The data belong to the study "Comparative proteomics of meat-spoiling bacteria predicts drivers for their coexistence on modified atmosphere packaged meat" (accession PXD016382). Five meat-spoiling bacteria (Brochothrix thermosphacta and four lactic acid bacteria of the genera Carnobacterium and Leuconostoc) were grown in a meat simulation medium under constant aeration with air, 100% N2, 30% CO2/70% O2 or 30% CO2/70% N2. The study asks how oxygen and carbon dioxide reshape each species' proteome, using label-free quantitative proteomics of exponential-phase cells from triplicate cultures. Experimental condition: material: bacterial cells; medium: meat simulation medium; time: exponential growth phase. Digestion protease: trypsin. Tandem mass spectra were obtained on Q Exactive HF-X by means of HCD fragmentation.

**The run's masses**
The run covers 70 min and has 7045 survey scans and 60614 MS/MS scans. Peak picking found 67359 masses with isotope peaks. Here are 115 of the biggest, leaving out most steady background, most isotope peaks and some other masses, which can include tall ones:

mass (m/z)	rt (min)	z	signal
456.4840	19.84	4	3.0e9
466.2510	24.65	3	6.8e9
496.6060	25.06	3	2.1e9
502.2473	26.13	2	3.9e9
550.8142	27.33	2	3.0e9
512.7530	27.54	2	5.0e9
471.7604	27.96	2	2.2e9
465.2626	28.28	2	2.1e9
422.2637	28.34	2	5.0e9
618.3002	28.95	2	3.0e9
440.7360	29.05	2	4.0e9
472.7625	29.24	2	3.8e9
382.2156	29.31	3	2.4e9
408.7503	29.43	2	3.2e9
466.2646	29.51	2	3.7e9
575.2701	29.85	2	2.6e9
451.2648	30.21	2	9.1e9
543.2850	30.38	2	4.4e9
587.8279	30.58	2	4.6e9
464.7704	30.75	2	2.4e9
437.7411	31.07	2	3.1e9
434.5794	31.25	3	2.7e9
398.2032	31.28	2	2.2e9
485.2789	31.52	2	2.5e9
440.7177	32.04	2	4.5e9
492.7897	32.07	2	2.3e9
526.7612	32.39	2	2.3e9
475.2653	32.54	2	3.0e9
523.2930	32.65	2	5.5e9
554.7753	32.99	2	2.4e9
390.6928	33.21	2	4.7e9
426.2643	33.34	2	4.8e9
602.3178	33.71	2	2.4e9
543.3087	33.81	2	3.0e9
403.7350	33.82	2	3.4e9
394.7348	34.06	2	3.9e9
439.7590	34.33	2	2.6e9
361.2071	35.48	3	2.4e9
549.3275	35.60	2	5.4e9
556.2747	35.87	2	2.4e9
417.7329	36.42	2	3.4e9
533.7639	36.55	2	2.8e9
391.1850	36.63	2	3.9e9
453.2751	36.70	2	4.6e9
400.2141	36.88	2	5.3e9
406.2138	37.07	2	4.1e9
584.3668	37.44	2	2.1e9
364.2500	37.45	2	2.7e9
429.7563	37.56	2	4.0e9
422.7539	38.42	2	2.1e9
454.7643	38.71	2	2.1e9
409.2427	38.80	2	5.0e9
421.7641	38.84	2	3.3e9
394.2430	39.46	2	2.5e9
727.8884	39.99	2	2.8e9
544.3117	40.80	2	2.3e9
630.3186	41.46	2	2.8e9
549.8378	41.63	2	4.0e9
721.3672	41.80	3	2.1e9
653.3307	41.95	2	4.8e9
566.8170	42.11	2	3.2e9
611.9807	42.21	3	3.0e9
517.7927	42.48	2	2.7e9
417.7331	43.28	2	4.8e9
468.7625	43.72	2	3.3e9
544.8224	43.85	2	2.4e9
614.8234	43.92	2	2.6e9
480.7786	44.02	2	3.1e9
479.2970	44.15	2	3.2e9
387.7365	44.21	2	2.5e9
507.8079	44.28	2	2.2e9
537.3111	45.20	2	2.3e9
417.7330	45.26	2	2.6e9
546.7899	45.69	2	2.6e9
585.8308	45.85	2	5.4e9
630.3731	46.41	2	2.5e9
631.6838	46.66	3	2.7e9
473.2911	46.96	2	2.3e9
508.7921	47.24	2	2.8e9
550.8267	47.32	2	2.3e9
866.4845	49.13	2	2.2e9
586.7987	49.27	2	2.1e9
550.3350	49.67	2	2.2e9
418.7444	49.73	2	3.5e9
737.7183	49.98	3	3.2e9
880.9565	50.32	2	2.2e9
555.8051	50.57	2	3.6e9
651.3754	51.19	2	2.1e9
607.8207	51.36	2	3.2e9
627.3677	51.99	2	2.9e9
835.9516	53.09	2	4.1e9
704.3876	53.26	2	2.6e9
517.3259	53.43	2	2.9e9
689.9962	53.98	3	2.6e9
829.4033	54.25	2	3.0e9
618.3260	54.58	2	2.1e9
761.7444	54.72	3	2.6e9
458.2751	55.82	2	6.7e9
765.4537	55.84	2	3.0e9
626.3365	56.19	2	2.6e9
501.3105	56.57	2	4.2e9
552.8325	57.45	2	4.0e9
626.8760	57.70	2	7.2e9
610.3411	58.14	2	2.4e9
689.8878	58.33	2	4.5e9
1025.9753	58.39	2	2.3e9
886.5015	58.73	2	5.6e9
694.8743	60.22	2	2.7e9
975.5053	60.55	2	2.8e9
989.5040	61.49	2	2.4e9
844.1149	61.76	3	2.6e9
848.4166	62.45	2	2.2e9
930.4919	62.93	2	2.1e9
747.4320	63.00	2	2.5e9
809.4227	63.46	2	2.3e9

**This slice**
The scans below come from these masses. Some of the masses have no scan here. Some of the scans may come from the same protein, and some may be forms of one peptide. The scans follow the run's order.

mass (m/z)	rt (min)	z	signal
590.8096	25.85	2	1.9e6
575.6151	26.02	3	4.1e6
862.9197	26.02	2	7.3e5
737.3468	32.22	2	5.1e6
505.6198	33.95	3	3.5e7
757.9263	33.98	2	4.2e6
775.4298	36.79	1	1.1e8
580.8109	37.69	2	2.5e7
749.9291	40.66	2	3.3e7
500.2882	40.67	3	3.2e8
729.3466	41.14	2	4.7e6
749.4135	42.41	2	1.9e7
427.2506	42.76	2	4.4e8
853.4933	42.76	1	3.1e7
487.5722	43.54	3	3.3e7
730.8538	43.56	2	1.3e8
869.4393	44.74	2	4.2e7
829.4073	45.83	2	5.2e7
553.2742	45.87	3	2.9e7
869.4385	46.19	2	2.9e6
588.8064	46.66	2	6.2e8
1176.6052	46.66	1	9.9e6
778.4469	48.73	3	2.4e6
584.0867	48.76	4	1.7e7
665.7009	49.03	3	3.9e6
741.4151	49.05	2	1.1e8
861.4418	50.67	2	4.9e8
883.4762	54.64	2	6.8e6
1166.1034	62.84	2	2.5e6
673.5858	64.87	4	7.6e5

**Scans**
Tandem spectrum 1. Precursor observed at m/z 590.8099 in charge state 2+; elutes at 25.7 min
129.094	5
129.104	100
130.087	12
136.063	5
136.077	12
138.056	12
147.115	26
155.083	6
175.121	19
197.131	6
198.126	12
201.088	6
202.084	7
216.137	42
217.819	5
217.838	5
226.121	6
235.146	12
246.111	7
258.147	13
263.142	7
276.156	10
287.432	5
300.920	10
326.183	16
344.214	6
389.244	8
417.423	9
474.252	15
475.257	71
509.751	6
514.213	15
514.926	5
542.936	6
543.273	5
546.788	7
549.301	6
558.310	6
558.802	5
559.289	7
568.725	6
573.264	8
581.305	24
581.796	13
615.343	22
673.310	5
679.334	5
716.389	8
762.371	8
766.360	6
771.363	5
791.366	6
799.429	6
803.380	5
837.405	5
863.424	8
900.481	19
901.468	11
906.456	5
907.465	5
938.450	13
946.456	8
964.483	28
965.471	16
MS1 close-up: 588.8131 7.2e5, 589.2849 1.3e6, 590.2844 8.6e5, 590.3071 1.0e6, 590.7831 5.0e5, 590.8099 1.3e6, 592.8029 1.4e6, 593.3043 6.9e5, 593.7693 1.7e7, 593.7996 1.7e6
Peptide matches:
1. SKTM(ox)TPELEK with an M+1 precursor (prob. 99%)
Protein: PhnD/SsuA/transferrin family substrate-binding protein (C122C_0268, A0A9Q3SWY1)
Fragment ions:
  129.10 y1-H2O+
  130.09 y1-NH3+
  147.12 y1+
  198.13 b2-H2O+
  216.14 b2+
  258.15 y2-H2O+
  276.16 y2+
  389.24 y3+
  546.79 y9++
  558.31 precursor-CH4SO++
  581.31 precursor-H2O++
  581.80 precursor-NH3++
  615.34 y5+
  716.39 y6+
  791.37 b7+
  799.43 y7-CH4SO+
  863.42 y7+
  900.48 y8-CH4SO+
  946.46 y8-H2O+
  964.48 y8+

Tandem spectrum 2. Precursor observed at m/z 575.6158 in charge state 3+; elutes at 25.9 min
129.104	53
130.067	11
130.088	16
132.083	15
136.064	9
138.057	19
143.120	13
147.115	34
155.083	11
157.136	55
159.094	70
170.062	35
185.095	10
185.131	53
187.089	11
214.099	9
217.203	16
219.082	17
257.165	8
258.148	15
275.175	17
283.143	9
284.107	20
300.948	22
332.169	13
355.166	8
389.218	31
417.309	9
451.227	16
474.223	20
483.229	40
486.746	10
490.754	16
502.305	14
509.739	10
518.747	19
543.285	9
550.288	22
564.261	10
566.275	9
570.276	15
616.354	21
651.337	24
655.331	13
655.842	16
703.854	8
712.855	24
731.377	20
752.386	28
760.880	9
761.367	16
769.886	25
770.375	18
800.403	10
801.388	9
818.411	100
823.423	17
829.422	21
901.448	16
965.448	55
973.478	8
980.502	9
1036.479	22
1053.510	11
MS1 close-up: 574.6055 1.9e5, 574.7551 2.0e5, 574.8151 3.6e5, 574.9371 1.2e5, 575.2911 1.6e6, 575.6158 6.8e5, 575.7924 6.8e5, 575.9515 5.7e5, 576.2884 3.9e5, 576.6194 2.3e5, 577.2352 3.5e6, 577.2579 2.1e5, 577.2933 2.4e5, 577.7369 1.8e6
Peptide matches:
1. WNN(deam)GKATEATTTQSSK (prob. 90%)
Protein: PhnD/SsuA/transferrin family substrate-binding protein (C122C_0268, A0A9Q3SWY1)
Fragment ions:
  129.10 y1-H2O+
  130.09 y1-NH3+
  147.12 y1+
  159.09 immonium W
  257.17 int(GKA)
  284.11 b2-NH3+
  518.75 y10-NH3++
  550.29 y5+
  651.34 y6+
  703.85 y14-H2O++
  712.86 y14++
  752.39 y7+
  761.37 y15-NH3++
  823.42 y8+
  1036.48 y10-NH3+
  1053.51 y10+

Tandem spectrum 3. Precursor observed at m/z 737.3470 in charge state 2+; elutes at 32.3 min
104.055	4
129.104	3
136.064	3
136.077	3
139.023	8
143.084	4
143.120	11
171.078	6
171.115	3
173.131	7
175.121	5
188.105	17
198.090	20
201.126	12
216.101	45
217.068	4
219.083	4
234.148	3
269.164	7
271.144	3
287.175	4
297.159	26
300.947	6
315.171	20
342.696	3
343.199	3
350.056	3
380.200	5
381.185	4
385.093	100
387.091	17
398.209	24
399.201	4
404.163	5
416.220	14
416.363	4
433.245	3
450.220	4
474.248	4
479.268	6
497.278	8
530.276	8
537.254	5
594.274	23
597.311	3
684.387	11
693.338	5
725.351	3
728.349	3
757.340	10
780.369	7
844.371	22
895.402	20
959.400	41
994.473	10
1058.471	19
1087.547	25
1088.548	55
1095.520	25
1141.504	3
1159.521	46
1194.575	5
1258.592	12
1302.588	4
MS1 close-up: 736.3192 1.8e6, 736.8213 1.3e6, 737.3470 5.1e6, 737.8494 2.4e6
Peptide matches:
1. NTVTVDSYGSGM(ox)AR (prob. 99%)
Protein: PhnD/SsuA/transferrin family substrate-binding protein (C122C_0268, A0A9Q3SWY1)
Fragment ions:
  104.06 immonium M
  136.08 immonium Y
  173.13 int(TV-CO)
  175.12 y1+
  188.11 a2+
  198.09 b2-H2O+
  201.13 int(TV)
  216.10 b2+
  219.08 int(M(ox)A)
  287.18 a3+
  297.16 b3-H2O+
  315.17 b3+
  398.21 b4-H2O+
  416.22 b4+
  450.22 y4+
  497.28 b5-H2O+
  530.28 y6-CH4SO+
  537.25 y5+
  594.27 y6+
  693.34 y7-CH4SO+
  757.34 y7+
  780.37 y8-CH4SO+
  844.37 y8+
  895.40 y9-CH4SO+
  959.40 y9+
  994.47 y10-CH4SO+
  1058.47 y10+
  1095.52 y11-CH4SO+
  1141.50 y11-H2O+
  1159.52 y11+
  1258.59 y12+

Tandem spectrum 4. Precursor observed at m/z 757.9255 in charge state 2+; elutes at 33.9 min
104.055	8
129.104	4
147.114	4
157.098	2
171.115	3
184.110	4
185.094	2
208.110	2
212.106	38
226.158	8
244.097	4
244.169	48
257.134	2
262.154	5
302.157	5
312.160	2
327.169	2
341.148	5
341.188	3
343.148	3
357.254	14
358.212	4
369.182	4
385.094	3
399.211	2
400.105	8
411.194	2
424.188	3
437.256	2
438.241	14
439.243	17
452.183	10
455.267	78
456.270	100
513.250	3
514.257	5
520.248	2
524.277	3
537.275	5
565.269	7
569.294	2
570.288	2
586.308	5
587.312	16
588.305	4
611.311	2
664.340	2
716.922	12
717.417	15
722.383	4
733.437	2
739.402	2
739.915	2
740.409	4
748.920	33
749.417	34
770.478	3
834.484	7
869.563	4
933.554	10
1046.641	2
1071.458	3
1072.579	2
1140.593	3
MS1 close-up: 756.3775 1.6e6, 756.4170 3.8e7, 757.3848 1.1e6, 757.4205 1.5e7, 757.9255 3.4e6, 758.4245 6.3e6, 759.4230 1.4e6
Peptide matches:
1. QPDQIVTM(ox)TKPLK (prob. 90%)
2. QPDQIVTM(ox)TKLPK (prob. 10%)
These differ by one swap of neighbours.
Protein: PhnD/SsuA/transferrin family substrate-binding protein (C122C_0268, A0A9Q3SWY1)
Fragment ions for the leading candidate:
  104.06 immonium M
  129.10 y1-H2O+
  147.11 y1+
  208.11 b2-H2O+
  341.15 b3+
  357.25 y3+
  358.21 y6-H2O++
  452.18 b4-NH3+
  565.27 b5-NH3+
  664.34 b6-NH3+
  733.44 y6+
  748.92 precursor-H2O++
  749.42 precursor-NH3++
  834.48 y7+
  933.55 y8+
  1046.64 y9+
  1140.59 b10-H2O+

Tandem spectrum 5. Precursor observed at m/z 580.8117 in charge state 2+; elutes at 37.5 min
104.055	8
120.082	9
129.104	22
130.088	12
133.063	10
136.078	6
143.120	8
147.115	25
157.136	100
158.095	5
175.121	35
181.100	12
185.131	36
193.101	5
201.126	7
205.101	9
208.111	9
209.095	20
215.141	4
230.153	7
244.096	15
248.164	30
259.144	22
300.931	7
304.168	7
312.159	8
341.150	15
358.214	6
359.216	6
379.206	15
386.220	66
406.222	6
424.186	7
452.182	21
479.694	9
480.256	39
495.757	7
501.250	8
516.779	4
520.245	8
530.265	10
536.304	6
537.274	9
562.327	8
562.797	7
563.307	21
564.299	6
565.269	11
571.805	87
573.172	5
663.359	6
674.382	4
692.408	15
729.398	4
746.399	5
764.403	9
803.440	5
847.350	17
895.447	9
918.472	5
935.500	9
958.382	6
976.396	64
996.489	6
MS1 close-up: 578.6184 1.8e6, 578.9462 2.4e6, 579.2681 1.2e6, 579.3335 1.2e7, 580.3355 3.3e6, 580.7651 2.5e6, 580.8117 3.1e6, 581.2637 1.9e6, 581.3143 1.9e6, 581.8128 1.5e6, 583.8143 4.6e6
Compared with scan 4, this peptide measures about 354.23 Da lighter. The peaks in common include that scan's b3+ and y1+. Moved by the same mass: scan 4's y6+ to 379.21 (y3+ here), y7+ to 480.26 (y4+ here), y9+ to 692.41 (y6+ here).
Peptide matches:
1. QPDQIVTMTK (prob. 99%)
Protein: PhnD/SsuA/transferrin family substrate-binding protein (C122C_0268, A0A9Q3SWY1)
Fragment ions:
  104.06 immonium M
  129.10 y1-H2O+
  130.09 y1-NH3+
  147.12 y1+
  208.11 b2-H2O+
  209.10 b2-NH3+
  230.15 y2-H2O+
  248.16 y2+
  341.15 b3+
  379.21 y3+
  452.18 b4-NH3+
  480.26 y4+
  516.78 y9++
  565.27 b5-NH3+
  571.81 precursor-H2O++
  663.36 b6-H2O+
  692.41 y6+
  764.40 b7-H2O+
  803.44 y7-NH3+
  895.45 b8-H2O+
  918.47 y8-NH3+
  935.50 y8+
  996.49 b9-H2O+

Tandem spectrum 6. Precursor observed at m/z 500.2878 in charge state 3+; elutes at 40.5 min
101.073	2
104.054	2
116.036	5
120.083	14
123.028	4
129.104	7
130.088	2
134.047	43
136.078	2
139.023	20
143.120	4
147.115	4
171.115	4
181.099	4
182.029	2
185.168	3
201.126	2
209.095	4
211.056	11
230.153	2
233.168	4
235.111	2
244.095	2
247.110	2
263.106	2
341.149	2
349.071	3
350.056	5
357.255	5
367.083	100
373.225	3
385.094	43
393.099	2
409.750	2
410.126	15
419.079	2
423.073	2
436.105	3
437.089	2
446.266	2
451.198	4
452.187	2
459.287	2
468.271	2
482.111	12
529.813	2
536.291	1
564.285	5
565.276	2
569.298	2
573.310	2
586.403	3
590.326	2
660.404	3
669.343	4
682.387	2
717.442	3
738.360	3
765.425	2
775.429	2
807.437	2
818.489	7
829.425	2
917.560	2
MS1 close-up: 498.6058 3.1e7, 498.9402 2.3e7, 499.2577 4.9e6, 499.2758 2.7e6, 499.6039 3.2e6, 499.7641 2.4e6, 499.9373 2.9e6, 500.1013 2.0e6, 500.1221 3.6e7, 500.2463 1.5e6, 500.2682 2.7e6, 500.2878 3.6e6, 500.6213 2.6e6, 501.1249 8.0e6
Compared with scan 4, the neutral mass is about 15.99 Da lighter. Shared peaks include scan 4's b3+, y1+ and y3+. Shifted by that mass: scan 4's y6+ to 717.44, y7+ to 818.49, y8+ to 917.56.
Peptide matches:
1. QPDQIVTMTKPLK (prob. 90%)
Protein: PhnD/SsuA/transferrin family substrate-binding protein (C122C_0268, A0A9Q3SWY1)
Fragment ions:
  101.07 a1+
  104.05 immonium M
  129.10 y1-H2O+
  130.09 y1-NH3+
  147.12 y1+
  209.10 b2-NH3+
  341.15 b3+
  357.26 y3+
  409.75 y7++
  451.20 b4-H2O+
  452.19 b4-NH3+
  459.29 y8++
  564.29 b5-H2O+
  565.28 b5-NH3+
  586.40 y5+
  717.44 y6+
  818.49 y7+
  917.56 y8+

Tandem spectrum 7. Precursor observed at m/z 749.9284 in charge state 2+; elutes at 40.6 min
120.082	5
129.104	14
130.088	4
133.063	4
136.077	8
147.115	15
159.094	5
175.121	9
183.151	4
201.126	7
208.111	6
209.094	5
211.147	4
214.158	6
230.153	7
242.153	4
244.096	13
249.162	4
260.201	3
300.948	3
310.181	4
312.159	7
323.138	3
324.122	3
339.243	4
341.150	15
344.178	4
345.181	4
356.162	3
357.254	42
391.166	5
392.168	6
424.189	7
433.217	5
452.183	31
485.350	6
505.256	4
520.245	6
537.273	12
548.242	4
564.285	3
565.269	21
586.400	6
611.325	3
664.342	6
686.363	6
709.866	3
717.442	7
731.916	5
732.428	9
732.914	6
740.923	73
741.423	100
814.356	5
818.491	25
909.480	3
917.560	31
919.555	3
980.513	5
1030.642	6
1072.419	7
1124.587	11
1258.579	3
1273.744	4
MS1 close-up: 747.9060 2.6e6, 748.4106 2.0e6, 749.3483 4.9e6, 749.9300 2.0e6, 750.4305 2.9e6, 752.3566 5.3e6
The same neutral mass as scan 6, in a different charge state and at about the same time. The peaks in common include scan 6's b3+, y1+, y3+, y5+, y6+, y7+ and y8+.
Peptide matches:
1. QPDQIVTMTKPLK (prob. 99%)
Protein: PhnD/SsuA/transferrin family substrate-binding protein (C122C_0268, A0A9Q3SWY1)
Fragment ions:
  129.10 y1-H2O+
  130.09 y1-NH3+
  147.12 y1+
  183.15 int(PL-CO)
  201.13 int(VT)
  208.11 b2-H2O+
  209.09 b2-NH3+
  211.15 int(PL)
  214.16 int(QI-CO)
  230.15 int(TK)
  242.15 int(QI)
  244.10 int(DQ)
  260.20 y2+
  323.14 b3-H2O+
  324.12 b3-NH3+
  339.24 y3-H2O+
  341.15 b3+
  357.25 y3+
  433.22 int(VTMT)
  452.18 b4-NH3+
  485.35 y4+
  564.29 b5-H2O+
  565.27 b5-NH3+
  586.40 y5+
  611.33 b11-H2O++
  664.34 b6-NH3+
  717.44 y6+
  740.92 precursor-H2O++
  741.42 precursor-H2O++ isotope
  818.49 y7+
  917.56 y8+
  1030.64 y9+
  1124.59 b10-H2O+
  1273.74 y11+

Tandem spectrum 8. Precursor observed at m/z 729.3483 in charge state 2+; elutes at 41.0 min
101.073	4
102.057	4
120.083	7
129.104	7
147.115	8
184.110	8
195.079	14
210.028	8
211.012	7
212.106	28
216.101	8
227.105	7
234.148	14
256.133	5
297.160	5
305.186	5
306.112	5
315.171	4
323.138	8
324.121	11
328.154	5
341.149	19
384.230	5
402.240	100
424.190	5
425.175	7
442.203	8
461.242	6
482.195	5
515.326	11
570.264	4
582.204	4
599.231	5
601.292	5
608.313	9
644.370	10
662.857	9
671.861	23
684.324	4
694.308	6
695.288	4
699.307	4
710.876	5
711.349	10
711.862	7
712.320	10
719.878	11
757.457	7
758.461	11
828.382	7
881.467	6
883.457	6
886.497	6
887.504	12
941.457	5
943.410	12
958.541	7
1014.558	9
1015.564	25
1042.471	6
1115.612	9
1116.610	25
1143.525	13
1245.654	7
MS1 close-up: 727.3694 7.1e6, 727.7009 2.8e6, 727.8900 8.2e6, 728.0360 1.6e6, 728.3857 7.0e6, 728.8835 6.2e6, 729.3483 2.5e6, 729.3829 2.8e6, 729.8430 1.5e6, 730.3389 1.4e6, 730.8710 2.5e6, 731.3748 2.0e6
Compared with scan 3, the neutral mass is about 16.00 Da lighter. Recurring here: scan 3's b2+ and b3+. Shifted by that mass: that scan's y8+ to 828.38, y9+ to 943.41, y10+ to 1042.47, y11+ to 1143.53.
Peptide matches:
1. NTVTVDSYGSGMAR (prob. 90%)
Protein: PhnD/SsuA/transferrin family substrate-binding protein (C122C_0268, A0A9Q3SWY1)
Fragment ions:
  216.10 b2+
  297.16 b3-H2O+
  315.17 b3+
  828.38 y8+
  943.41 y9+
  1042.47 y10+
  1143.53 y11+
Looks chimeric with: NPQTGAEIEIPASK (2+), giving y1+ 147.12, b2+ 212.11, y2+ 234.15, y3+ 305.19, y4+ 402.24, y5+ 515.33, y6+ 644.37, y7+ 757.46, y8+ 886.50, y10+ 1014.56, y11+ 1115.61

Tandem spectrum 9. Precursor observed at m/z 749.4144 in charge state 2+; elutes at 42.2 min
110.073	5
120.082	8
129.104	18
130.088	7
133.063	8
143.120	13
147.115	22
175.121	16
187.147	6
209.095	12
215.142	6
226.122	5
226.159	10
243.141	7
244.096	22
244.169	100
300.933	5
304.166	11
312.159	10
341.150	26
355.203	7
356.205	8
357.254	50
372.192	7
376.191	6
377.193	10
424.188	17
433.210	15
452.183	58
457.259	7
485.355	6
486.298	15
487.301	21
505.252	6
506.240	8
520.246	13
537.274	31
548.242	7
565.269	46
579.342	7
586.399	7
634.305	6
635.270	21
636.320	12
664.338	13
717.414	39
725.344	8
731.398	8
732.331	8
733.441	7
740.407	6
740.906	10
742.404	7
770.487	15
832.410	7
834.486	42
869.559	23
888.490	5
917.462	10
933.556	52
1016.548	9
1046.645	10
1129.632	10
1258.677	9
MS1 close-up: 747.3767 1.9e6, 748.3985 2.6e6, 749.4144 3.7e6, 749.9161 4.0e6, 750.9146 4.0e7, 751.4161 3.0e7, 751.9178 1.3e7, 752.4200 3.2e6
Compared with scan 4, this peptide measures about 17.02 Da lighter. Recurring here: scan 4's y1+, y3+, y6+, y7+, y8+ and y9+.
Peptide matches:
1. (pyro)-QPDQIVTM(ox)TKPLK (prob. 98%)
Protein: PhnD/SsuA/transferrin family substrate-binding protein (C122C_0268, A0A9Q3SWY1)
Fragment ions:
  129.10 y1-H2O+
  130.09 y1-NH3+
  147.12 y1+
  209.10 b2+
  341.15 int(PDQ)
  357.25 y3+
  377.19 int(M(ox)TK)
  424.19 a4+
  452.18 b4+
  485.36 y4+
  537.27 a5+
  548.24 b5-NH3+
  565.27 b5+
  579.34 y10-NH3++
  586.40 y5+
  664.34 b6+
  717.41 precursor-CH4SO++
  733.44 y6+
  740.41 precursor-H2O++
  740.91 precursor-NH3++
  770.49 y7-CH4SO+
  834.49 y7+
  869.56 y8-CH4SO+
  933.56 y8+
  1046.65 y9+

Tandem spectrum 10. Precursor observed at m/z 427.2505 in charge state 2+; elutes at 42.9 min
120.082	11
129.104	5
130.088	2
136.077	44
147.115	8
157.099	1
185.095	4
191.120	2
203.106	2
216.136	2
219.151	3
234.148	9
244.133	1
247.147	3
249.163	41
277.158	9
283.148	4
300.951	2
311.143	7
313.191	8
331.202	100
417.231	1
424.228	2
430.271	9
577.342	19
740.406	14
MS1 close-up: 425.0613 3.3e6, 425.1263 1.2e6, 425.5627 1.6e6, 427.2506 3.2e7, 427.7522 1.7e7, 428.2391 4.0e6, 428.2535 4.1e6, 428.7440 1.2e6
Peptide matches:
1. IYFVPSK (prob. 99%)
Protein: PhnD/SsuA/transferrin family substrate-binding protein (C122C_0268, A0A9Q3SWY1)
Fragment ions:
  120.08 immonium F
  129.10 y1-H2O+
  130.09 y1-NH3+
  136.08 immonium Y
  147.12 y1+
  157.10 int(PS-CO)
  185.10 int(PS)
  216.14 y2-H2O+
  219.15 int(FV-CO)
  234.15 y2+
  247.15 int(FV)
  249.16 a2+
  277.16 b2+
  283.15 int(YF-CO)
  311.14 int(YF)
  313.19 y3-H2O+
  331.20 y3+
  424.23 b3+
  430.27 y4+
  577.34 y5+
  740.41 y6+

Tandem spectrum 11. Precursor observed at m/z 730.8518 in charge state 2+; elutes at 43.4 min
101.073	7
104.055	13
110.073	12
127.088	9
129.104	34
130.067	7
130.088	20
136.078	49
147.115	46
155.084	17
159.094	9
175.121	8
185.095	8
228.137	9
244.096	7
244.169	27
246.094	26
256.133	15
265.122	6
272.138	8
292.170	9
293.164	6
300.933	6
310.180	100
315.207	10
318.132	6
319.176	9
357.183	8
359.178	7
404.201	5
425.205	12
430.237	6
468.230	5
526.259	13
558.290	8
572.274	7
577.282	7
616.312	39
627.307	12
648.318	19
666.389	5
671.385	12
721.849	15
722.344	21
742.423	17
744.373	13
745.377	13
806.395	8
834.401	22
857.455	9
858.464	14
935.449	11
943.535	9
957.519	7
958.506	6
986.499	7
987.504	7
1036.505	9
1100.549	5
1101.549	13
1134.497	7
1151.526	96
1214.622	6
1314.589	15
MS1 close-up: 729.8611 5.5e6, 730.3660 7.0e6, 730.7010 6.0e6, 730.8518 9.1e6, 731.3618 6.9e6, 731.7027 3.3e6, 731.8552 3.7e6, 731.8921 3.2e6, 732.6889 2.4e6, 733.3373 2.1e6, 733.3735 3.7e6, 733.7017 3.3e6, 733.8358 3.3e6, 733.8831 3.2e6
Peptide matches:
1. RDFASAWTTDYK (prob. 99%)
Protein: PhnD/SsuA/transferrin family substrate-binding protein (C122C_0268, A0A9Q3SWY1)
Fragment ions:
  129.10 y1-H2O+
  130.09 y1-NH3+
  136.08 immonium Y
  147.12 y1+
  159.09 immonium W
  272.14 b2+
  292.17 y2-H2O+
  310.18 y2+
  318.13 int(TTD)
  425.21 y3+
  468.23 b8++
  526.26 y4+
  577.28 b5+
  627.31 y5+
  648.32 b6+
  721.85 precursor-H2O++
  722.34 precursor-NH3++
  834.40 b7+
  935.45 b8+
  1036.51 b9+
  1134.50 b10-NH3+
  1151.53 b10+
  1314.59 b11+
Looks chimeric with: MNLNELQPAEGSR (2+), giving y1+ 175.12, b2+ 246.09, y3+ 319.18, b3+ 359.18, y6+ 616.31, y7+ 744.37, y8+ 857.46, y9+ 986.50, y10+ 1100.55

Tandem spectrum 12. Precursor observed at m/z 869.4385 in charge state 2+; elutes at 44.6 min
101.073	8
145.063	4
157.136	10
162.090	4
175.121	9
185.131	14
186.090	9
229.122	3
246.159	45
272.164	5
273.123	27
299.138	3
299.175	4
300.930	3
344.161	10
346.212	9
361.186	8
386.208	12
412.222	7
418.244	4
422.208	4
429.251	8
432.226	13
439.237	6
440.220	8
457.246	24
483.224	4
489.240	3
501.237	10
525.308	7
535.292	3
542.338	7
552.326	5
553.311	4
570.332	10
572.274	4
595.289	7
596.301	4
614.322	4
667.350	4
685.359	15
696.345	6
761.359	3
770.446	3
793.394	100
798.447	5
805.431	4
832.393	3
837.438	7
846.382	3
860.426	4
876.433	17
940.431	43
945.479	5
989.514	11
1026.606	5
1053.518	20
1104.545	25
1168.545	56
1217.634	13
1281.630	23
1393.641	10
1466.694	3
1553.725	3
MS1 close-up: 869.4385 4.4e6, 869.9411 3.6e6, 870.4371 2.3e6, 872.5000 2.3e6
Peptide matches:
1. LASGQIDIM(ox)PTYADAR (prob. 99%)
Protein: PhnD/SsuA/transferrin family substrate-binding protein (C122C_0268, A0A9Q3SWY1)
Fragment ions:
  101.07 immonium Q
  145.06 int(SG)
  157.14 a2+
  175.12 y1+
  185.13 b2+
  186.09 int(GQ)
  229.12 int(ID)
  246.16 y2+
  272.16 b3+
  273.12 int(SGQ)
  299.18 int(GQI)
  344.16 y3-NH3+
  361.19 y3+
  386.21 int(SGQI)
  429.25 a5+
  432.23 y4+
  439.24 b5-H2O+
  440.22 b5-NH3+
  457.25 b5+
  489.24 int(IDIM(ox))
  542.34 a6+
  552.33 b6-H2O+
  570.33 b6+
  595.29 y5+
  667.35 b7-H2O+
  685.36 b7+
  696.35 y6+
  770.45 a8+
  793.39 y7+
  798.45 b8+
  837.44 precursor-CH4SO++
  860.43 precursor-H2O++
  876.43 y8-CH4SO+
  940.43 y8+
  945.48 b9+
  989.51 y9-CH4SO+
  1053.52 y9+
  1104.55 y10-CH4SO+
  1168.55 y10+
  1217.63 y11-CH4SO+
  1281.63 y11+

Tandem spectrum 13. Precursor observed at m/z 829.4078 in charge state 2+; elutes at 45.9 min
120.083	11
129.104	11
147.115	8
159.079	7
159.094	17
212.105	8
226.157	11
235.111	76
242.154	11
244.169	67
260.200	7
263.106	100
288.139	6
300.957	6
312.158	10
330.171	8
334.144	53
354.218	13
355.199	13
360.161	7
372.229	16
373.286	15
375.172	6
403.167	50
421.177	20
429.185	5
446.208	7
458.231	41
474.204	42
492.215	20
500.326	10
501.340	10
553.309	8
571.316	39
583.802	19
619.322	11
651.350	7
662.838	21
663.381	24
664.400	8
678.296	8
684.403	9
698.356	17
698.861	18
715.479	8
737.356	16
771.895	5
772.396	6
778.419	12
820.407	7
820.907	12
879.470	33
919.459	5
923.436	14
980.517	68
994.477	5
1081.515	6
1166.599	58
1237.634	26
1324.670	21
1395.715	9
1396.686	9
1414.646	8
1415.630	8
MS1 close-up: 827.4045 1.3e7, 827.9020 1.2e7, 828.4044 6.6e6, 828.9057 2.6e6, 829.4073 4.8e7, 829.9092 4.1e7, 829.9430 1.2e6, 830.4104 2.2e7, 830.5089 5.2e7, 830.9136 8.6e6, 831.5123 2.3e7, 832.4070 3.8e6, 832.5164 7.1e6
Peptide matches:
1. DFASAWTTDYKQPK (prob. 99%)
Protein: PhnD/SsuA/transferrin family substrate-binding protein (C122C_0268, A0A9Q3SWY1)
Fragment ions:
  120.08 immonium F
  129.10 y1-H2O+
  147.12 y1+
  159.08 int(AS)
  159.09 immonium W
  226.16 y2-H2O+
  235.11 a2+
  244.17 y2+
  263.11 b2+
  288.14 int(WT)
  334.14 b3+
  354.22 y3-H2O+
  355.20 y3-NH3+
  372.23 y3+
  403.17 b4-H2O+
  421.18 b4+
  446.21 int(SAWT)
  474.20 b5-H2O+
  492.22 b5+
  500.33 y4+
  583.80 y9++
  619.32 y10++
  662.84 y11++
  678.30 b6+
  698.36 y12++
  698.86 y12++ isotope
  771.90 y13++
  772.40 y13++ isotope
  778.42 y6+
  820.41 precursor-H2O++
  820.91 precursor-H2O++ isotope
  879.47 y7+
  980.52 y8+
  1166.60 y9+
  1237.63 y10+
  1324.67 y11+
  1395.72 y12+
  1414.65 b12+

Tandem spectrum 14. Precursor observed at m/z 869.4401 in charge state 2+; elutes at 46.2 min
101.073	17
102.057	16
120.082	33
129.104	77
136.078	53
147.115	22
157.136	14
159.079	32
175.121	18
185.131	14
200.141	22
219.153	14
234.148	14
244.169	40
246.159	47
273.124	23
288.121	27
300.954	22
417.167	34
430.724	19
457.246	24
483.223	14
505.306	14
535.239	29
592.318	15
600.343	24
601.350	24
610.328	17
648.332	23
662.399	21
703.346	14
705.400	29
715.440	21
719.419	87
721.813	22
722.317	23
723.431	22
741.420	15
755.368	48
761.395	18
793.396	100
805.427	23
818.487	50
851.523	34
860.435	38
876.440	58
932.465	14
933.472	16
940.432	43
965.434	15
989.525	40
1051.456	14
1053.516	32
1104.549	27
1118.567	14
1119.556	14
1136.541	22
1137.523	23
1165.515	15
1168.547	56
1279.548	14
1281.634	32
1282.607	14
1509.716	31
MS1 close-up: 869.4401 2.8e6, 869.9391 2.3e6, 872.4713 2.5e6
The same precursor as scan 12, but 2 min later. The peaks in common include that scan's b5+, y1+, y2+, y7+, y8+, y9+, y10+ and y11+.
Peptide matches:
1. LASGQIDIM(ox)PTYADAR (prob. 99%)
Protein: PhnD/SsuA/transferrin family substrate-binding protein (C122C_0268, A0A9Q3SWY1)
Fragment ions:
  101.07 immonium Q
  136.08 immonium Y
  157.14 a2+
  175.12 y1+
  185.13 b2+
  244.17 a3+
  246.16 y2+
  273.12 int(SGQ)
  457.25 b5+
  793.40 y7+
  860.44 precursor-H2O++
  940.43 y8+
  989.53 y9-CH4SO+
  1053.52 y9+
  1104.55 y10-CH4SO+
  1168.55 y10+
  1281.63 y11+

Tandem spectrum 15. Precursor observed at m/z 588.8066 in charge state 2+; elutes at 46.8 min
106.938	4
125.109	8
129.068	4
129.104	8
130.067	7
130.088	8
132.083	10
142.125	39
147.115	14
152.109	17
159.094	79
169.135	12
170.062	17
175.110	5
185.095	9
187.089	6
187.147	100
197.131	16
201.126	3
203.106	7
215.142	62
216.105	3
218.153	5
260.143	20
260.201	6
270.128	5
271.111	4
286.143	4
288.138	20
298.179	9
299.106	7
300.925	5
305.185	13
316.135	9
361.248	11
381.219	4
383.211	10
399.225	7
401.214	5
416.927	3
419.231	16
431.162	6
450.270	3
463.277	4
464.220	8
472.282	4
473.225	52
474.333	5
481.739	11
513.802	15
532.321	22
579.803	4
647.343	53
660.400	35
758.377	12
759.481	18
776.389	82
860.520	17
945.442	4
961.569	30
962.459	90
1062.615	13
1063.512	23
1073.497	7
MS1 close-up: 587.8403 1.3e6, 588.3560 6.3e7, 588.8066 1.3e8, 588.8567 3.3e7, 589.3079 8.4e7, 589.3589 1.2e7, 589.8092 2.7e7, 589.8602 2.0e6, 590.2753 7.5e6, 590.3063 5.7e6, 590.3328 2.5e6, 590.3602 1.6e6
Peptide matches:
1. LTWEDLNSAK (prob. 99%)
Protein: PhnD/SsuA/transferrin family substrate-binding protein (C122C_0268, A0A9Q3SWY1)
Fragment ions:
  129.10 y1-H2O+
  130.09 y1-NH3+
  147.12 y1+
  159.09 immonium W
  187.15 a2+
  197.13 b2-H2O+
  201.13 y2-NH3+
  215.14 b2+
  218.15 y2+
  260.14 int(TW-CO)
  270.13 int(TW-H2O)
  288.14 int(TW)
  305.19 y3+
  316.14 int(WE)
  383.21 b3-H2O+
  419.23 y4+
  431.16 int(WED)
  473.23 y8-NH3++
  481.74 y8++
  532.32 y5+
  579.80 precursor-H2O++
  647.34 y6+
  758.38 b6+
  776.39 y7+
  945.44 y8-NH3+
  962.46 y8+
  1063.51 y9+
Looks chimeric with: ITTTVGEITLK (2+), giving y2+ 260.20, y3+ 361.25, y4+ 474.33, y6+ 660.40, y8+ 860.52, y9+ 961.57, y10+ 1062.62

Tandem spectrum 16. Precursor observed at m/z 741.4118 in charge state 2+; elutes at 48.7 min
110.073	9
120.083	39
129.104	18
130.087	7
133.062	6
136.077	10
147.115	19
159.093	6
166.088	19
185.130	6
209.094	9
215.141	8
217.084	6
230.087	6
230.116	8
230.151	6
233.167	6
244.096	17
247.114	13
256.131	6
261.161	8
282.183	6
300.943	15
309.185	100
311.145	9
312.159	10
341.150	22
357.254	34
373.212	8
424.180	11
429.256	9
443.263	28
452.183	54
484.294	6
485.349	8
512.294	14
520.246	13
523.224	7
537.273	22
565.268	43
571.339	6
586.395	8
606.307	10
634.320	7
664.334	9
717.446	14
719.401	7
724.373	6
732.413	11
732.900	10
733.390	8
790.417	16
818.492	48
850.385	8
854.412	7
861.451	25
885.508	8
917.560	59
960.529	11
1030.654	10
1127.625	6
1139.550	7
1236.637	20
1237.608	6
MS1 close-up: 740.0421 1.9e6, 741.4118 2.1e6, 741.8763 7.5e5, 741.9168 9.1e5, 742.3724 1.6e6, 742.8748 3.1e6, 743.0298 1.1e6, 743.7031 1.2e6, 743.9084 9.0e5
Relative to scan 9, this peptide measures about 16.01 Da lighter. Shared peaks include scan 9's b2+, b4+, b5+, b6+, y1+, y3+, y4+ and y5+. Shifted by that mass: that scan's y6+ to 717.45, y7+ to 818.49, y8+ to 917.56, y9+ to 1030.65.
Peptide matches:
1. (pyro)-QPDQIVTMTKPLK (prob. 99%)
Protein: PhnD/SsuA/transferrin family substrate-binding protein (C122C_0268, A0A9Q3SWY1)
Fragment ions:
  129.10 y1-H2O+
  130.09 y1-NH3+
  147.12 y1+
  209.09 b2+
  341.15 int(PDQ)
  357.25 y3+
  452.18 b4+
  485.35 y4+
  537.27 a5+
  565.27 b5+
  571.34 y10-NH3++
  586.40 y5+
  664.33 b6+
  717.45 y6+
  732.41 precursor-H2O++
  732.90 precursor-NH3++
  818.49 y7+
  917.56 y8+
  1030.65 y9+

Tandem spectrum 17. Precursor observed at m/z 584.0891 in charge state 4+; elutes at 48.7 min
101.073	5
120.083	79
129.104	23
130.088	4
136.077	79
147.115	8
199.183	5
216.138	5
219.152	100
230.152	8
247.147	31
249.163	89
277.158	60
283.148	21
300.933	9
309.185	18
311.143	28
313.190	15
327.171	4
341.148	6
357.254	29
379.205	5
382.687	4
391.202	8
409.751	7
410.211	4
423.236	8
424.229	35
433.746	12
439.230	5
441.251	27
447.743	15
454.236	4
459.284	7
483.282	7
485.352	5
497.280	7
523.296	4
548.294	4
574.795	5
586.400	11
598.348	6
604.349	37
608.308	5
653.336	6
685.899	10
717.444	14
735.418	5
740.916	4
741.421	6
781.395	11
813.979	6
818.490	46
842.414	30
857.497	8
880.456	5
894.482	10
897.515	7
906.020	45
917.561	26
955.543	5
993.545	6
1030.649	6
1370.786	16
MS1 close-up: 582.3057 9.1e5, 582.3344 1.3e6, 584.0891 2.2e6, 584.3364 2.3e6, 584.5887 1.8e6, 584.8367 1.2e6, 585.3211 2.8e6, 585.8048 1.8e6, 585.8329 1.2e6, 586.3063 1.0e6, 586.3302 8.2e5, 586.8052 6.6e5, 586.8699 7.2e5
Relative to scan 7, this peptide measures about 834.49 Da heavier. Recurring here: that scan's y1+, y3+, y4+, y5+, y6+, y7+, y8+ and y9+.
Peptide matches:
1. IYFVPSKQPDQIVTMTKPLK (prob. 99%)
Protein: PhnD/SsuA/transferrin family substrate-binding protein (C122C_0268, A0A9Q3SWY1)
Fragment ions:
  101.07 immonium Q
  120.08 immonium F
  129.10 y1-H2O+
  130.09 y1-NH3+
  136.08 immonium Y
  147.12 y1+
  216.14 int(SK)
  219.15 int(FV-CO)
  230.15 int(TK)
  247.15 int(FV)
  249.16 a2+
  277.16 b2+
  283.15 int(YF-CO)
  311.14 int(YF)
  313.19 int(PSK)
  341.15 int(QPD)
  357.25 y3+
  409.75 y7++
  410.21 int(YFV)
  424.23 b3+
  441.25 int(PSKQ)
  454.24 int(PDQI)
  459.28 y8++
  485.35 y4+
  523.30 b4+
  586.40 y5+
  604.35 y16+++
  653.34 int(PSKQPD)
  685.90 y12++
  717.44 y6+
  740.92 y13-H2O++
  741.42 y13-NH3++
  813.98 y14++
  818.49 y7+
  857.50 y15++
  897.52 y16-NH3++
  906.02 y16++
  917.56 y8+
  1030.65 y9+
  1370.79 y12+

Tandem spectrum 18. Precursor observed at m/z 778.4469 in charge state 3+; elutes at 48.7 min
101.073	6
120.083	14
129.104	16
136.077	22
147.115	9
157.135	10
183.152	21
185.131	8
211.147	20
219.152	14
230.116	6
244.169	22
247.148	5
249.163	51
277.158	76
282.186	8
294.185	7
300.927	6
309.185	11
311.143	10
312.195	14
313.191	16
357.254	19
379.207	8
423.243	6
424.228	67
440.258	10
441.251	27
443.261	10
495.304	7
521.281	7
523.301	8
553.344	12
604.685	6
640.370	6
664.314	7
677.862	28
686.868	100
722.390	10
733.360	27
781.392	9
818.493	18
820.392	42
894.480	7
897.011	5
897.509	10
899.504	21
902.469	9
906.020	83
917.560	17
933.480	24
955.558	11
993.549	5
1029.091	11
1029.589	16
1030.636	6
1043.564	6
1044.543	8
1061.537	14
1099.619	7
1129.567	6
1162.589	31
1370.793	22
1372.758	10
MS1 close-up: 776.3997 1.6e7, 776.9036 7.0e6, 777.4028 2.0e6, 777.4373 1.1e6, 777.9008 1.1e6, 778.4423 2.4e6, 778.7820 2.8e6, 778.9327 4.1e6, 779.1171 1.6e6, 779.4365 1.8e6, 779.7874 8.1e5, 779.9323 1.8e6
The same neutral mass as scan 17, in a different charge state and at about the same time. Recurring here: that scan's b3+, b4+, y1+, y3+, y7+, y8+, y12+ and y16++.
Peptide matches:
1. IYFVPSKQPDQIVTMTKPLK (prob. 90%)
Protein: PhnD/SsuA/transferrin family substrate-binding protein (C122C_0268, A0A9Q3SWY1)
Fragment ions:
  101.07 immonium Q
  120.08 immonium F
  129.10 y1-H2O+
  136.08 immonium Y
  147.12 y1+
  183.15 int(PL-CO)
  211.15 int(PL)
  219.15 int(FV-CO)
  247.15 int(FV)
  249.16 a2+
  277.16 b2+
  311.14 int(YF)
  313.19 int(PSK)
  357.25 y3+
  424.23 b3+
  441.25 int(PSKQ)
  495.30 a4+
  523.30 b4+
  818.49 y7+
  897.01 y16-H2O++
  897.51 y16-NH3++
  906.02 y16++
  917.56 y8+
  955.56 y17++
  1029.09 y18++
  1029.59 y18++ isotope
  1043.56 b9-NH3+
  1370.79 y12+
Looks chimeric with: IAPLTQLSPDNYPK (2+), giving b2+ 185.13, y2+ 244.17, b3+ 282.19, y4+ 521.28, y6+ 733.36, y7+ 820.39, y8+ 933.48, y9+ 1061.54, y10+ 1162.59

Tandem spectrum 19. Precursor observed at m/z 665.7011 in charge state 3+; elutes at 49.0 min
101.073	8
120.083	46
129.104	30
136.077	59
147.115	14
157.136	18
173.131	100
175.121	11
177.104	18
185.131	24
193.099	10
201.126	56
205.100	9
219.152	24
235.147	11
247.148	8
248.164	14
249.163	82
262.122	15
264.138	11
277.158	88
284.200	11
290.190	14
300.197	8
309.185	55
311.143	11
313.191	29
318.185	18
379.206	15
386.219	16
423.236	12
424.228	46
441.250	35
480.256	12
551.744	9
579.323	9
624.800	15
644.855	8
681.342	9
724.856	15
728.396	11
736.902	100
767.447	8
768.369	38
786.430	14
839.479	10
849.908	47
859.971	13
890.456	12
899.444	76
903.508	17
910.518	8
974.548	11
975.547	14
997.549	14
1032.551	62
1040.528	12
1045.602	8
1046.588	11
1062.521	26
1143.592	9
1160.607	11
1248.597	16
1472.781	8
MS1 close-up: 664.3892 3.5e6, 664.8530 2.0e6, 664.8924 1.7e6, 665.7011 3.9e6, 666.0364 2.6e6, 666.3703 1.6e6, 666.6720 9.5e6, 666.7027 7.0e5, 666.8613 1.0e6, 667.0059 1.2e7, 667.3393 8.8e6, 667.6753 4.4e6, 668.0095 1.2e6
Relative to scan 18, this peptide measures about 338.24 Da lighter. Recurring here: scan 18's b2+, b3+ and y1+. Shifted by that mass, divided by the ion's charge: that scan's y7+ to 480.26 (y4+ here), y8+ to 579.32 (y5+ here), y12+ to 1032.55 (y9+ here), y16++ to 736.90 (y13++ here), y17++ to 786.43 (y14++ here).
Peptide matches:
1. IYFVPSKQPDQIVTMTK (prob. 99%)
Protein: PhnD/SsuA/transferrin family substrate-binding protein (C122C_0268, A0A9Q3SWY1)
Fragment ions:
  101.07 immonium Q
  120.08 immonium F
  129.10 y1-H2O+
  136.08 immonium Y
  147.12 y1+
  248.16 y2+
  249.16 a2+
  277.16 b2+
  313.19 int(PSK)
  379.21 y3+
  424.23 b3+
  441.25 int(PSKQ)
  480.26 y4+
  579.32 y5+
  644.86 y11++
  736.90 y13++
  786.43 y14++
  859.97 y15++
  1032.55 y9+
  1143.59 y10-NH3+
  1160.61 y10+

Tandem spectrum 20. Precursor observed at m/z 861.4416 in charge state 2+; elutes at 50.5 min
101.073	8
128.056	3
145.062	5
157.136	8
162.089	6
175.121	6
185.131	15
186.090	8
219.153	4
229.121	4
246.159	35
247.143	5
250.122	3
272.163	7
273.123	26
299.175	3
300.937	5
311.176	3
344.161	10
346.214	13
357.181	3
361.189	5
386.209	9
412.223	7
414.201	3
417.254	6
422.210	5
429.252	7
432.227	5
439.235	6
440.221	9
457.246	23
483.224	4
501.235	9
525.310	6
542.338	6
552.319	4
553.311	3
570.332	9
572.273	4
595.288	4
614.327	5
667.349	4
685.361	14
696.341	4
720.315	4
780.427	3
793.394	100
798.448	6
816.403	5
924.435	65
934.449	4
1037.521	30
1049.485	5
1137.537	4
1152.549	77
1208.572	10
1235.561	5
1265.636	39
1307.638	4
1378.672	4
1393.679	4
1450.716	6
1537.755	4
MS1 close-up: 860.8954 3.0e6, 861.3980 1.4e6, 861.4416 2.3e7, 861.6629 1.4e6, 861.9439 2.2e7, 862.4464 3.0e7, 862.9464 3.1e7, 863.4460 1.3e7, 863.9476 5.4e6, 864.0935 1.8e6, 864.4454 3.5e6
Compared with scan 12, the neutral mass is about 15.99 Da lighter. Recurring here: scan 12's b8+, y1+, y2+, y3+, y4+, y5+, y6+ and y7+. Moved by the same mass: that scan's y8+ to 924.44, y9+ to 1037.52, y10+ to 1152.55, y11+ to 1265.64.
Peptide matches:
1. LASGQIDIMPTYADAR (prob. 99%)
Protein: PhnD/SsuA/transferrin family substrate-binding protein (C122C_0268, A0A9Q3SWY1)
Fragment ions:
  101.07 immonium Q
  145.06 int(SG)
  157.14 a2+
  175.12 y1+
  185.13 b2+
  186.09 int(GQ)
  246.16 y2+
  272.16 b3+
  273.12 int(SGQ)
  299.18 int(GQI)
  311.18 b4-H2O+
  344.16 y3-NH3+
  361.19 y3+
  386.21 int(SGQI)
  414.20 int(GQID)
  429.25 a5+
  432.23 y4+
  439.24 b5-H2O+
  440.22 b5-NH3+
  457.25 b5+
  542.34 a6+
  552.32 b6-H2O+
  570.33 b6+
  595.29 y5+
  667.35 b7-H2O+
  685.36 b7+
  696.34 y6+
  793.39 y7+
  798.45 b8+
  924.44 y8+
  1037.52 y9+
  1152.55 y10+
  1265.64 y11+
  1450.72 y13+
  1537.76 y14+
Looks chimeric with: LDAGEWDTIENGMNR (2+), giving b2+ 229.12, b4+ 357.18, y6+ 720.32, y8+ 934.45, y9+ 1049.49, y10+ 1235.56

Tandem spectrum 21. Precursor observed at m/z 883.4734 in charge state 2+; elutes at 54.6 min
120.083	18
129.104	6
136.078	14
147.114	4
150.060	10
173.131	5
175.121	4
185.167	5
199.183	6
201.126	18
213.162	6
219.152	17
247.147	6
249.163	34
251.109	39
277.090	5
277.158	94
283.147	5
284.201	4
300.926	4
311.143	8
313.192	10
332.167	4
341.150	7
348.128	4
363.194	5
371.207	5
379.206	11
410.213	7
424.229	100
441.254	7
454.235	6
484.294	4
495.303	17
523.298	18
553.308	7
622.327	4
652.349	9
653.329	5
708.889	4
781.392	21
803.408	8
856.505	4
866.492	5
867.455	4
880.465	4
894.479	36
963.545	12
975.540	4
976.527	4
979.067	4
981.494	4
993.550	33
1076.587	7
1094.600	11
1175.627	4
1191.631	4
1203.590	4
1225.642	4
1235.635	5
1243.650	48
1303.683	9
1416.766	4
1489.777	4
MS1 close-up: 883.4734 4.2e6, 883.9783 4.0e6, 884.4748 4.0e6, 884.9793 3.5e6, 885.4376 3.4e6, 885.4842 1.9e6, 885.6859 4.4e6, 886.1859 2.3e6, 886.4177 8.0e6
Relative to scan 19, this peptide measures about 229.15 Da lighter. Recurring here: scan 19's b2+ and b3+. Moved by the same mass, divided by the ion's charge: that scan's y3+ to 150.06 (y1+ here), y4+ to 251.11 (y2+ here), y9+ to 803.41 (y7+ here), y13++ to 622.33 (y11++ here).
Peptide matches:
1. IYFVPSKQPDQIVTM (prob. 99%)
Protein: PhnD/SsuA/transferrin family substrate-binding protein (C122C_0268, A0A9Q3SWY1)
Fragment ions:
  120.08 immonium F
  136.08 immonium Y
  150.06 y1+
  173.13 int(VT-CO)
  185.17 int(IV-CO)
  201.13 int(VT)
  213.16 int(IV)
  219.15 int(FV-CO)
  247.15 int(FV)
  249.16 a2+
  251.11 y2+
  277.16 b2+
  283.15 int(YF-CO)
  311.14 int(YF)
  313.19 int(PSK)
  332.17 y3-H2O+
  341.15 int(QPD)
  410.21 int(YFV)
  424.23 b3+
  441.25 int(PSKQ)
  454.24 int(PDQI)
  495.30 a4+
  523.30 b4+
  553.31 int(PDQIV)
  622.33 y11++
  652.35 b11++
  653.33 int(PSKQPD)
  708.89 b12++
  803.41 y7+
  963.55 b8+
  1175.63 b10+
  1225.64 y11-H2O+
  1243.65 y11+
  1303.68 b11+
  1416.77 b12+

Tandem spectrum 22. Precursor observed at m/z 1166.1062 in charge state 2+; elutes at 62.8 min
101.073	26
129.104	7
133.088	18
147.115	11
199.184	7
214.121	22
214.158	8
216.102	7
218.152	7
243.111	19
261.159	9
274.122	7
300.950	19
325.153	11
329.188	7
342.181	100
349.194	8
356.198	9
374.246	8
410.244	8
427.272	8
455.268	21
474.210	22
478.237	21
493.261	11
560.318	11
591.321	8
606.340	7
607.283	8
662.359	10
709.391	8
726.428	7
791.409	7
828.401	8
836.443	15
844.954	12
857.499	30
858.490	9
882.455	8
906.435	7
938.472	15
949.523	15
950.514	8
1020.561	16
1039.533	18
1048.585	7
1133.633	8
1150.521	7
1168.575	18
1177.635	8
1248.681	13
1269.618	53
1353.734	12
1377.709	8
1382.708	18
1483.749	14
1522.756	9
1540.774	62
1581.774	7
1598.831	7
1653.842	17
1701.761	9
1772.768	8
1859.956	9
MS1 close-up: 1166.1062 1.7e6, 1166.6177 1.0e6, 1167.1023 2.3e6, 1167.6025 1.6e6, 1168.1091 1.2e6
Peptide matches:
1. WGLSSTTSSAGYIYPSLWLNK (prob. 90%)
Protein: PhnD/SsuA/transferrin family substrate-binding protein (C122C_0268, A0A9Q3SWY1)
Fragment ions:
  129.10 y1-H2O+
  147.12 y1+
  261.16 y2+
  374.25 y3+
  560.32 y4+
  791.41 y14-NH3++
  857.50 y7+
  1020.56 y8+
  1133.63 y9+
  1353.73 y11+
  1581.77 y14-NH3+
  1598.83 y14+

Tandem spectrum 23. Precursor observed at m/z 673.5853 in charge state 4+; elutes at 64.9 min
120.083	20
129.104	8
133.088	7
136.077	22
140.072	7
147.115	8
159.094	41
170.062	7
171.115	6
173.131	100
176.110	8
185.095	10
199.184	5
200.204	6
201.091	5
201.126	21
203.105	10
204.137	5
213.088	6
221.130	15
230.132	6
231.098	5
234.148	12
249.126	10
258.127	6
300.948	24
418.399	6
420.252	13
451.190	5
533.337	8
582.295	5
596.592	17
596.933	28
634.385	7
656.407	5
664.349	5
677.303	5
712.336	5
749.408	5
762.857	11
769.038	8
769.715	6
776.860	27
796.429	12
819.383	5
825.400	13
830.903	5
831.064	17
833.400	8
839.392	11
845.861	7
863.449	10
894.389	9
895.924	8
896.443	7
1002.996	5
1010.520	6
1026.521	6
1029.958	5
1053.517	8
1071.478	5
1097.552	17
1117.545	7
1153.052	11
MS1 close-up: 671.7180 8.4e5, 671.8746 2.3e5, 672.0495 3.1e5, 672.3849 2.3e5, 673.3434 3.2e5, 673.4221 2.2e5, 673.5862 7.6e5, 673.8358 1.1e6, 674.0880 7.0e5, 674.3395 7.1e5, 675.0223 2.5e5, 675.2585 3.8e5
Peptide matches:
1. SIWAETNVIGVSQEIYNDTISVSK with a calcium ion in place of two protons (+37.947 Da) (unlocalised) (prob. 90%)
Protein: PhnD/SsuA/transferrin family substrate-binding protein (C122C_0268, A0A9Q3SWY1)
Fragment ions:
  129.10 y1-H2O+
  136.08 immonium Y
  147.12 y1+
  159.09 immonium W
  171.12 int(IG)
  173.13 a2+
  201.09 int(AE)
  201.13 b2+
  203.11 int(ET-CO)
  213.09 int(ET-H2O)
  230.13 int(WA-CO)
  231.10 int(ET)
  234.15 y2+
  258.13 int(WA)
  420.25 y4+
  533.34 y5+
  634.39 y6+
  749.41 y7+
  839.39 y15++
  863.45 y8+
  895.92 y16++
  1026.52 y9+
  1117.55 y20++
  1153.05 y21++

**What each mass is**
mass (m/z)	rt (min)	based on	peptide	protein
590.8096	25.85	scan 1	SKTM(ox)TPELEK with an M+1 precursor	PhnD/SsuA/transferrin family substrate-binding protein (A0A9Q3SWY1)
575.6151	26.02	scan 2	WNN(deam)GKATEATTTQSSK	PhnD/SsuA/transferrin family substrate-binding protein (A0A9Q3SWY1)
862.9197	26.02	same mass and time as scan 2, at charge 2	WNN(deam)GKATEATTTQSSK	PhnD/SsuA/transferrin family substrate-binding protein (A0A9Q3SWY1)
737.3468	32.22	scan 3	NTVTVDSYGSGM(ox)AR	PhnD/SsuA/transferrin family substrate-binding protein (A0A9Q3SWY1)
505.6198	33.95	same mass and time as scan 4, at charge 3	QPDQIVTM(ox)TKPLK	PhnD/SsuA/transferrin family substrate-binding protein (A0A9Q3SWY1)
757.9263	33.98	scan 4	QPDQIVTM(ox)TKPLK	PhnD/SsuA/transferrin family substrate-binding protein (A0A9Q3SWY1)
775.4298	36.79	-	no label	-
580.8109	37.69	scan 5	QPDQIVTMTK	PhnD/SsuA/transferrin family substrate-binding protein (A0A9Q3SWY1)
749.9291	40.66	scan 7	QPDQIVTMTKPLK	PhnD/SsuA/transferrin family substrate-binding protein (A0A9Q3SWY1)
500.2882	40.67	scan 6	QPDQIVTMTKPLK	PhnD/SsuA/transferrin family substrate-binding protein (A0A9Q3SWY1)
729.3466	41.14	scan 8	NTVTVDSYGSGMAR	PhnD/SsuA/transferrin family substrate-binding protein (A0A9Q3SWY1)
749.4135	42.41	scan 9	(pyro)-QPDQIVTM(ox)TKPLK	PhnD/SsuA/transferrin family substrate-binding protein (A0A9Q3SWY1)
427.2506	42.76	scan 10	IYFVPSK	PhnD/SsuA/transferrin family substrate-binding protein (A0A9Q3SWY1)
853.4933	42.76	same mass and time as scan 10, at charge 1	IYFVPSK	PhnD/SsuA/transferrin family substrate-binding protein (A0A9Q3SWY1)
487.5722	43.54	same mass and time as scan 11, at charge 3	RDFASAWTTDYK	PhnD/SsuA/transferrin family substrate-binding protein (A0A9Q3SWY1)
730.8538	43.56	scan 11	RDFASAWTTDYK	PhnD/SsuA/transferrin family substrate-binding protein (A0A9Q3SWY1)
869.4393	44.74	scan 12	LASGQIDIM(ox)PTYADAR	PhnD/SsuA/transferrin family substrate-binding protein (A0A9Q3SWY1)
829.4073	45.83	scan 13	DFASAWTTDYKQPK	PhnD/SsuA/transferrin family substrate-binding protein (A0A9Q3SWY1)
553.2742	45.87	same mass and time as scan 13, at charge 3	DFASAWTTDYKQPK	PhnD/SsuA/transferrin family substrate-binding protein (A0A9Q3SWY1)
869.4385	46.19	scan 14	LASGQIDIM(ox)PTYADAR	PhnD/SsuA/transferrin family substrate-binding protein (A0A9Q3SWY1)
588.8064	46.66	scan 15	LTWEDLNSAK	PhnD/SsuA/transferrin family substrate-binding protein (A0A9Q3SWY1)
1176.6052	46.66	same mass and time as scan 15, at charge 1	LTWEDLNSAK	PhnD/SsuA/transferrin family substrate-binding protein (A0A9Q3SWY1)
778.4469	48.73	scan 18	IYFVPSKQPDQIVTMTKPLK	PhnD/SsuA/transferrin family substrate-binding protein (A0A9Q3SWY1)
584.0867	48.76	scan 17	IYFVPSKQPDQIVTMTKPLK	PhnD/SsuA/transferrin family substrate-binding protein (A0A9Q3SWY1)
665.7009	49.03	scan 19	IYFVPSKQPDQIVTMTK	PhnD/SsuA/transferrin family substrate-binding protein (A0A9Q3SWY1)
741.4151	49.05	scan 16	(pyro)-QPDQIVTMTKPLK	PhnD/SsuA/transferrin family substrate-binding protein (A0A9Q3SWY1)
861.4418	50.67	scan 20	LASGQIDIMPTYADAR	PhnD/SsuA/transferrin family substrate-binding protein (A0A9Q3SWY1)
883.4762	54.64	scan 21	IYFVPSKQPDQIVTM	PhnD/SsuA/transferrin family substrate-binding protein (A0A9Q3SWY1)
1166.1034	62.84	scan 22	WGLSSTTSSAGYIYPSLWLNK	PhnD/SsuA/transferrin family substrate-binding protein (A0A9Q3SWY1)
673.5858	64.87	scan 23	SIWAETNVIGVSQEIYNDTISVSK, carrying a calcium ion in place of two protons (+37.947 Da) at an undetermined site	PhnD/SsuA/transferrin family substrate-binding protein (A0A9Q3SWY1)

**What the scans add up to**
- Scans 1, 2, 3, 4, 5, 6, 7, 8, 9, 10, 11, 12, 13, 14, 15, 16, 17, 18, 19, 20, 21, 22 and 23: 15 peptides of PhnD/SsuA/transferrin family substrate-binding protein (C122C_0268, A0A9Q3SWY1). These scans cover residues 43-62, 137-152, 178-208, 219-287 and 289-298 of its 348 residues.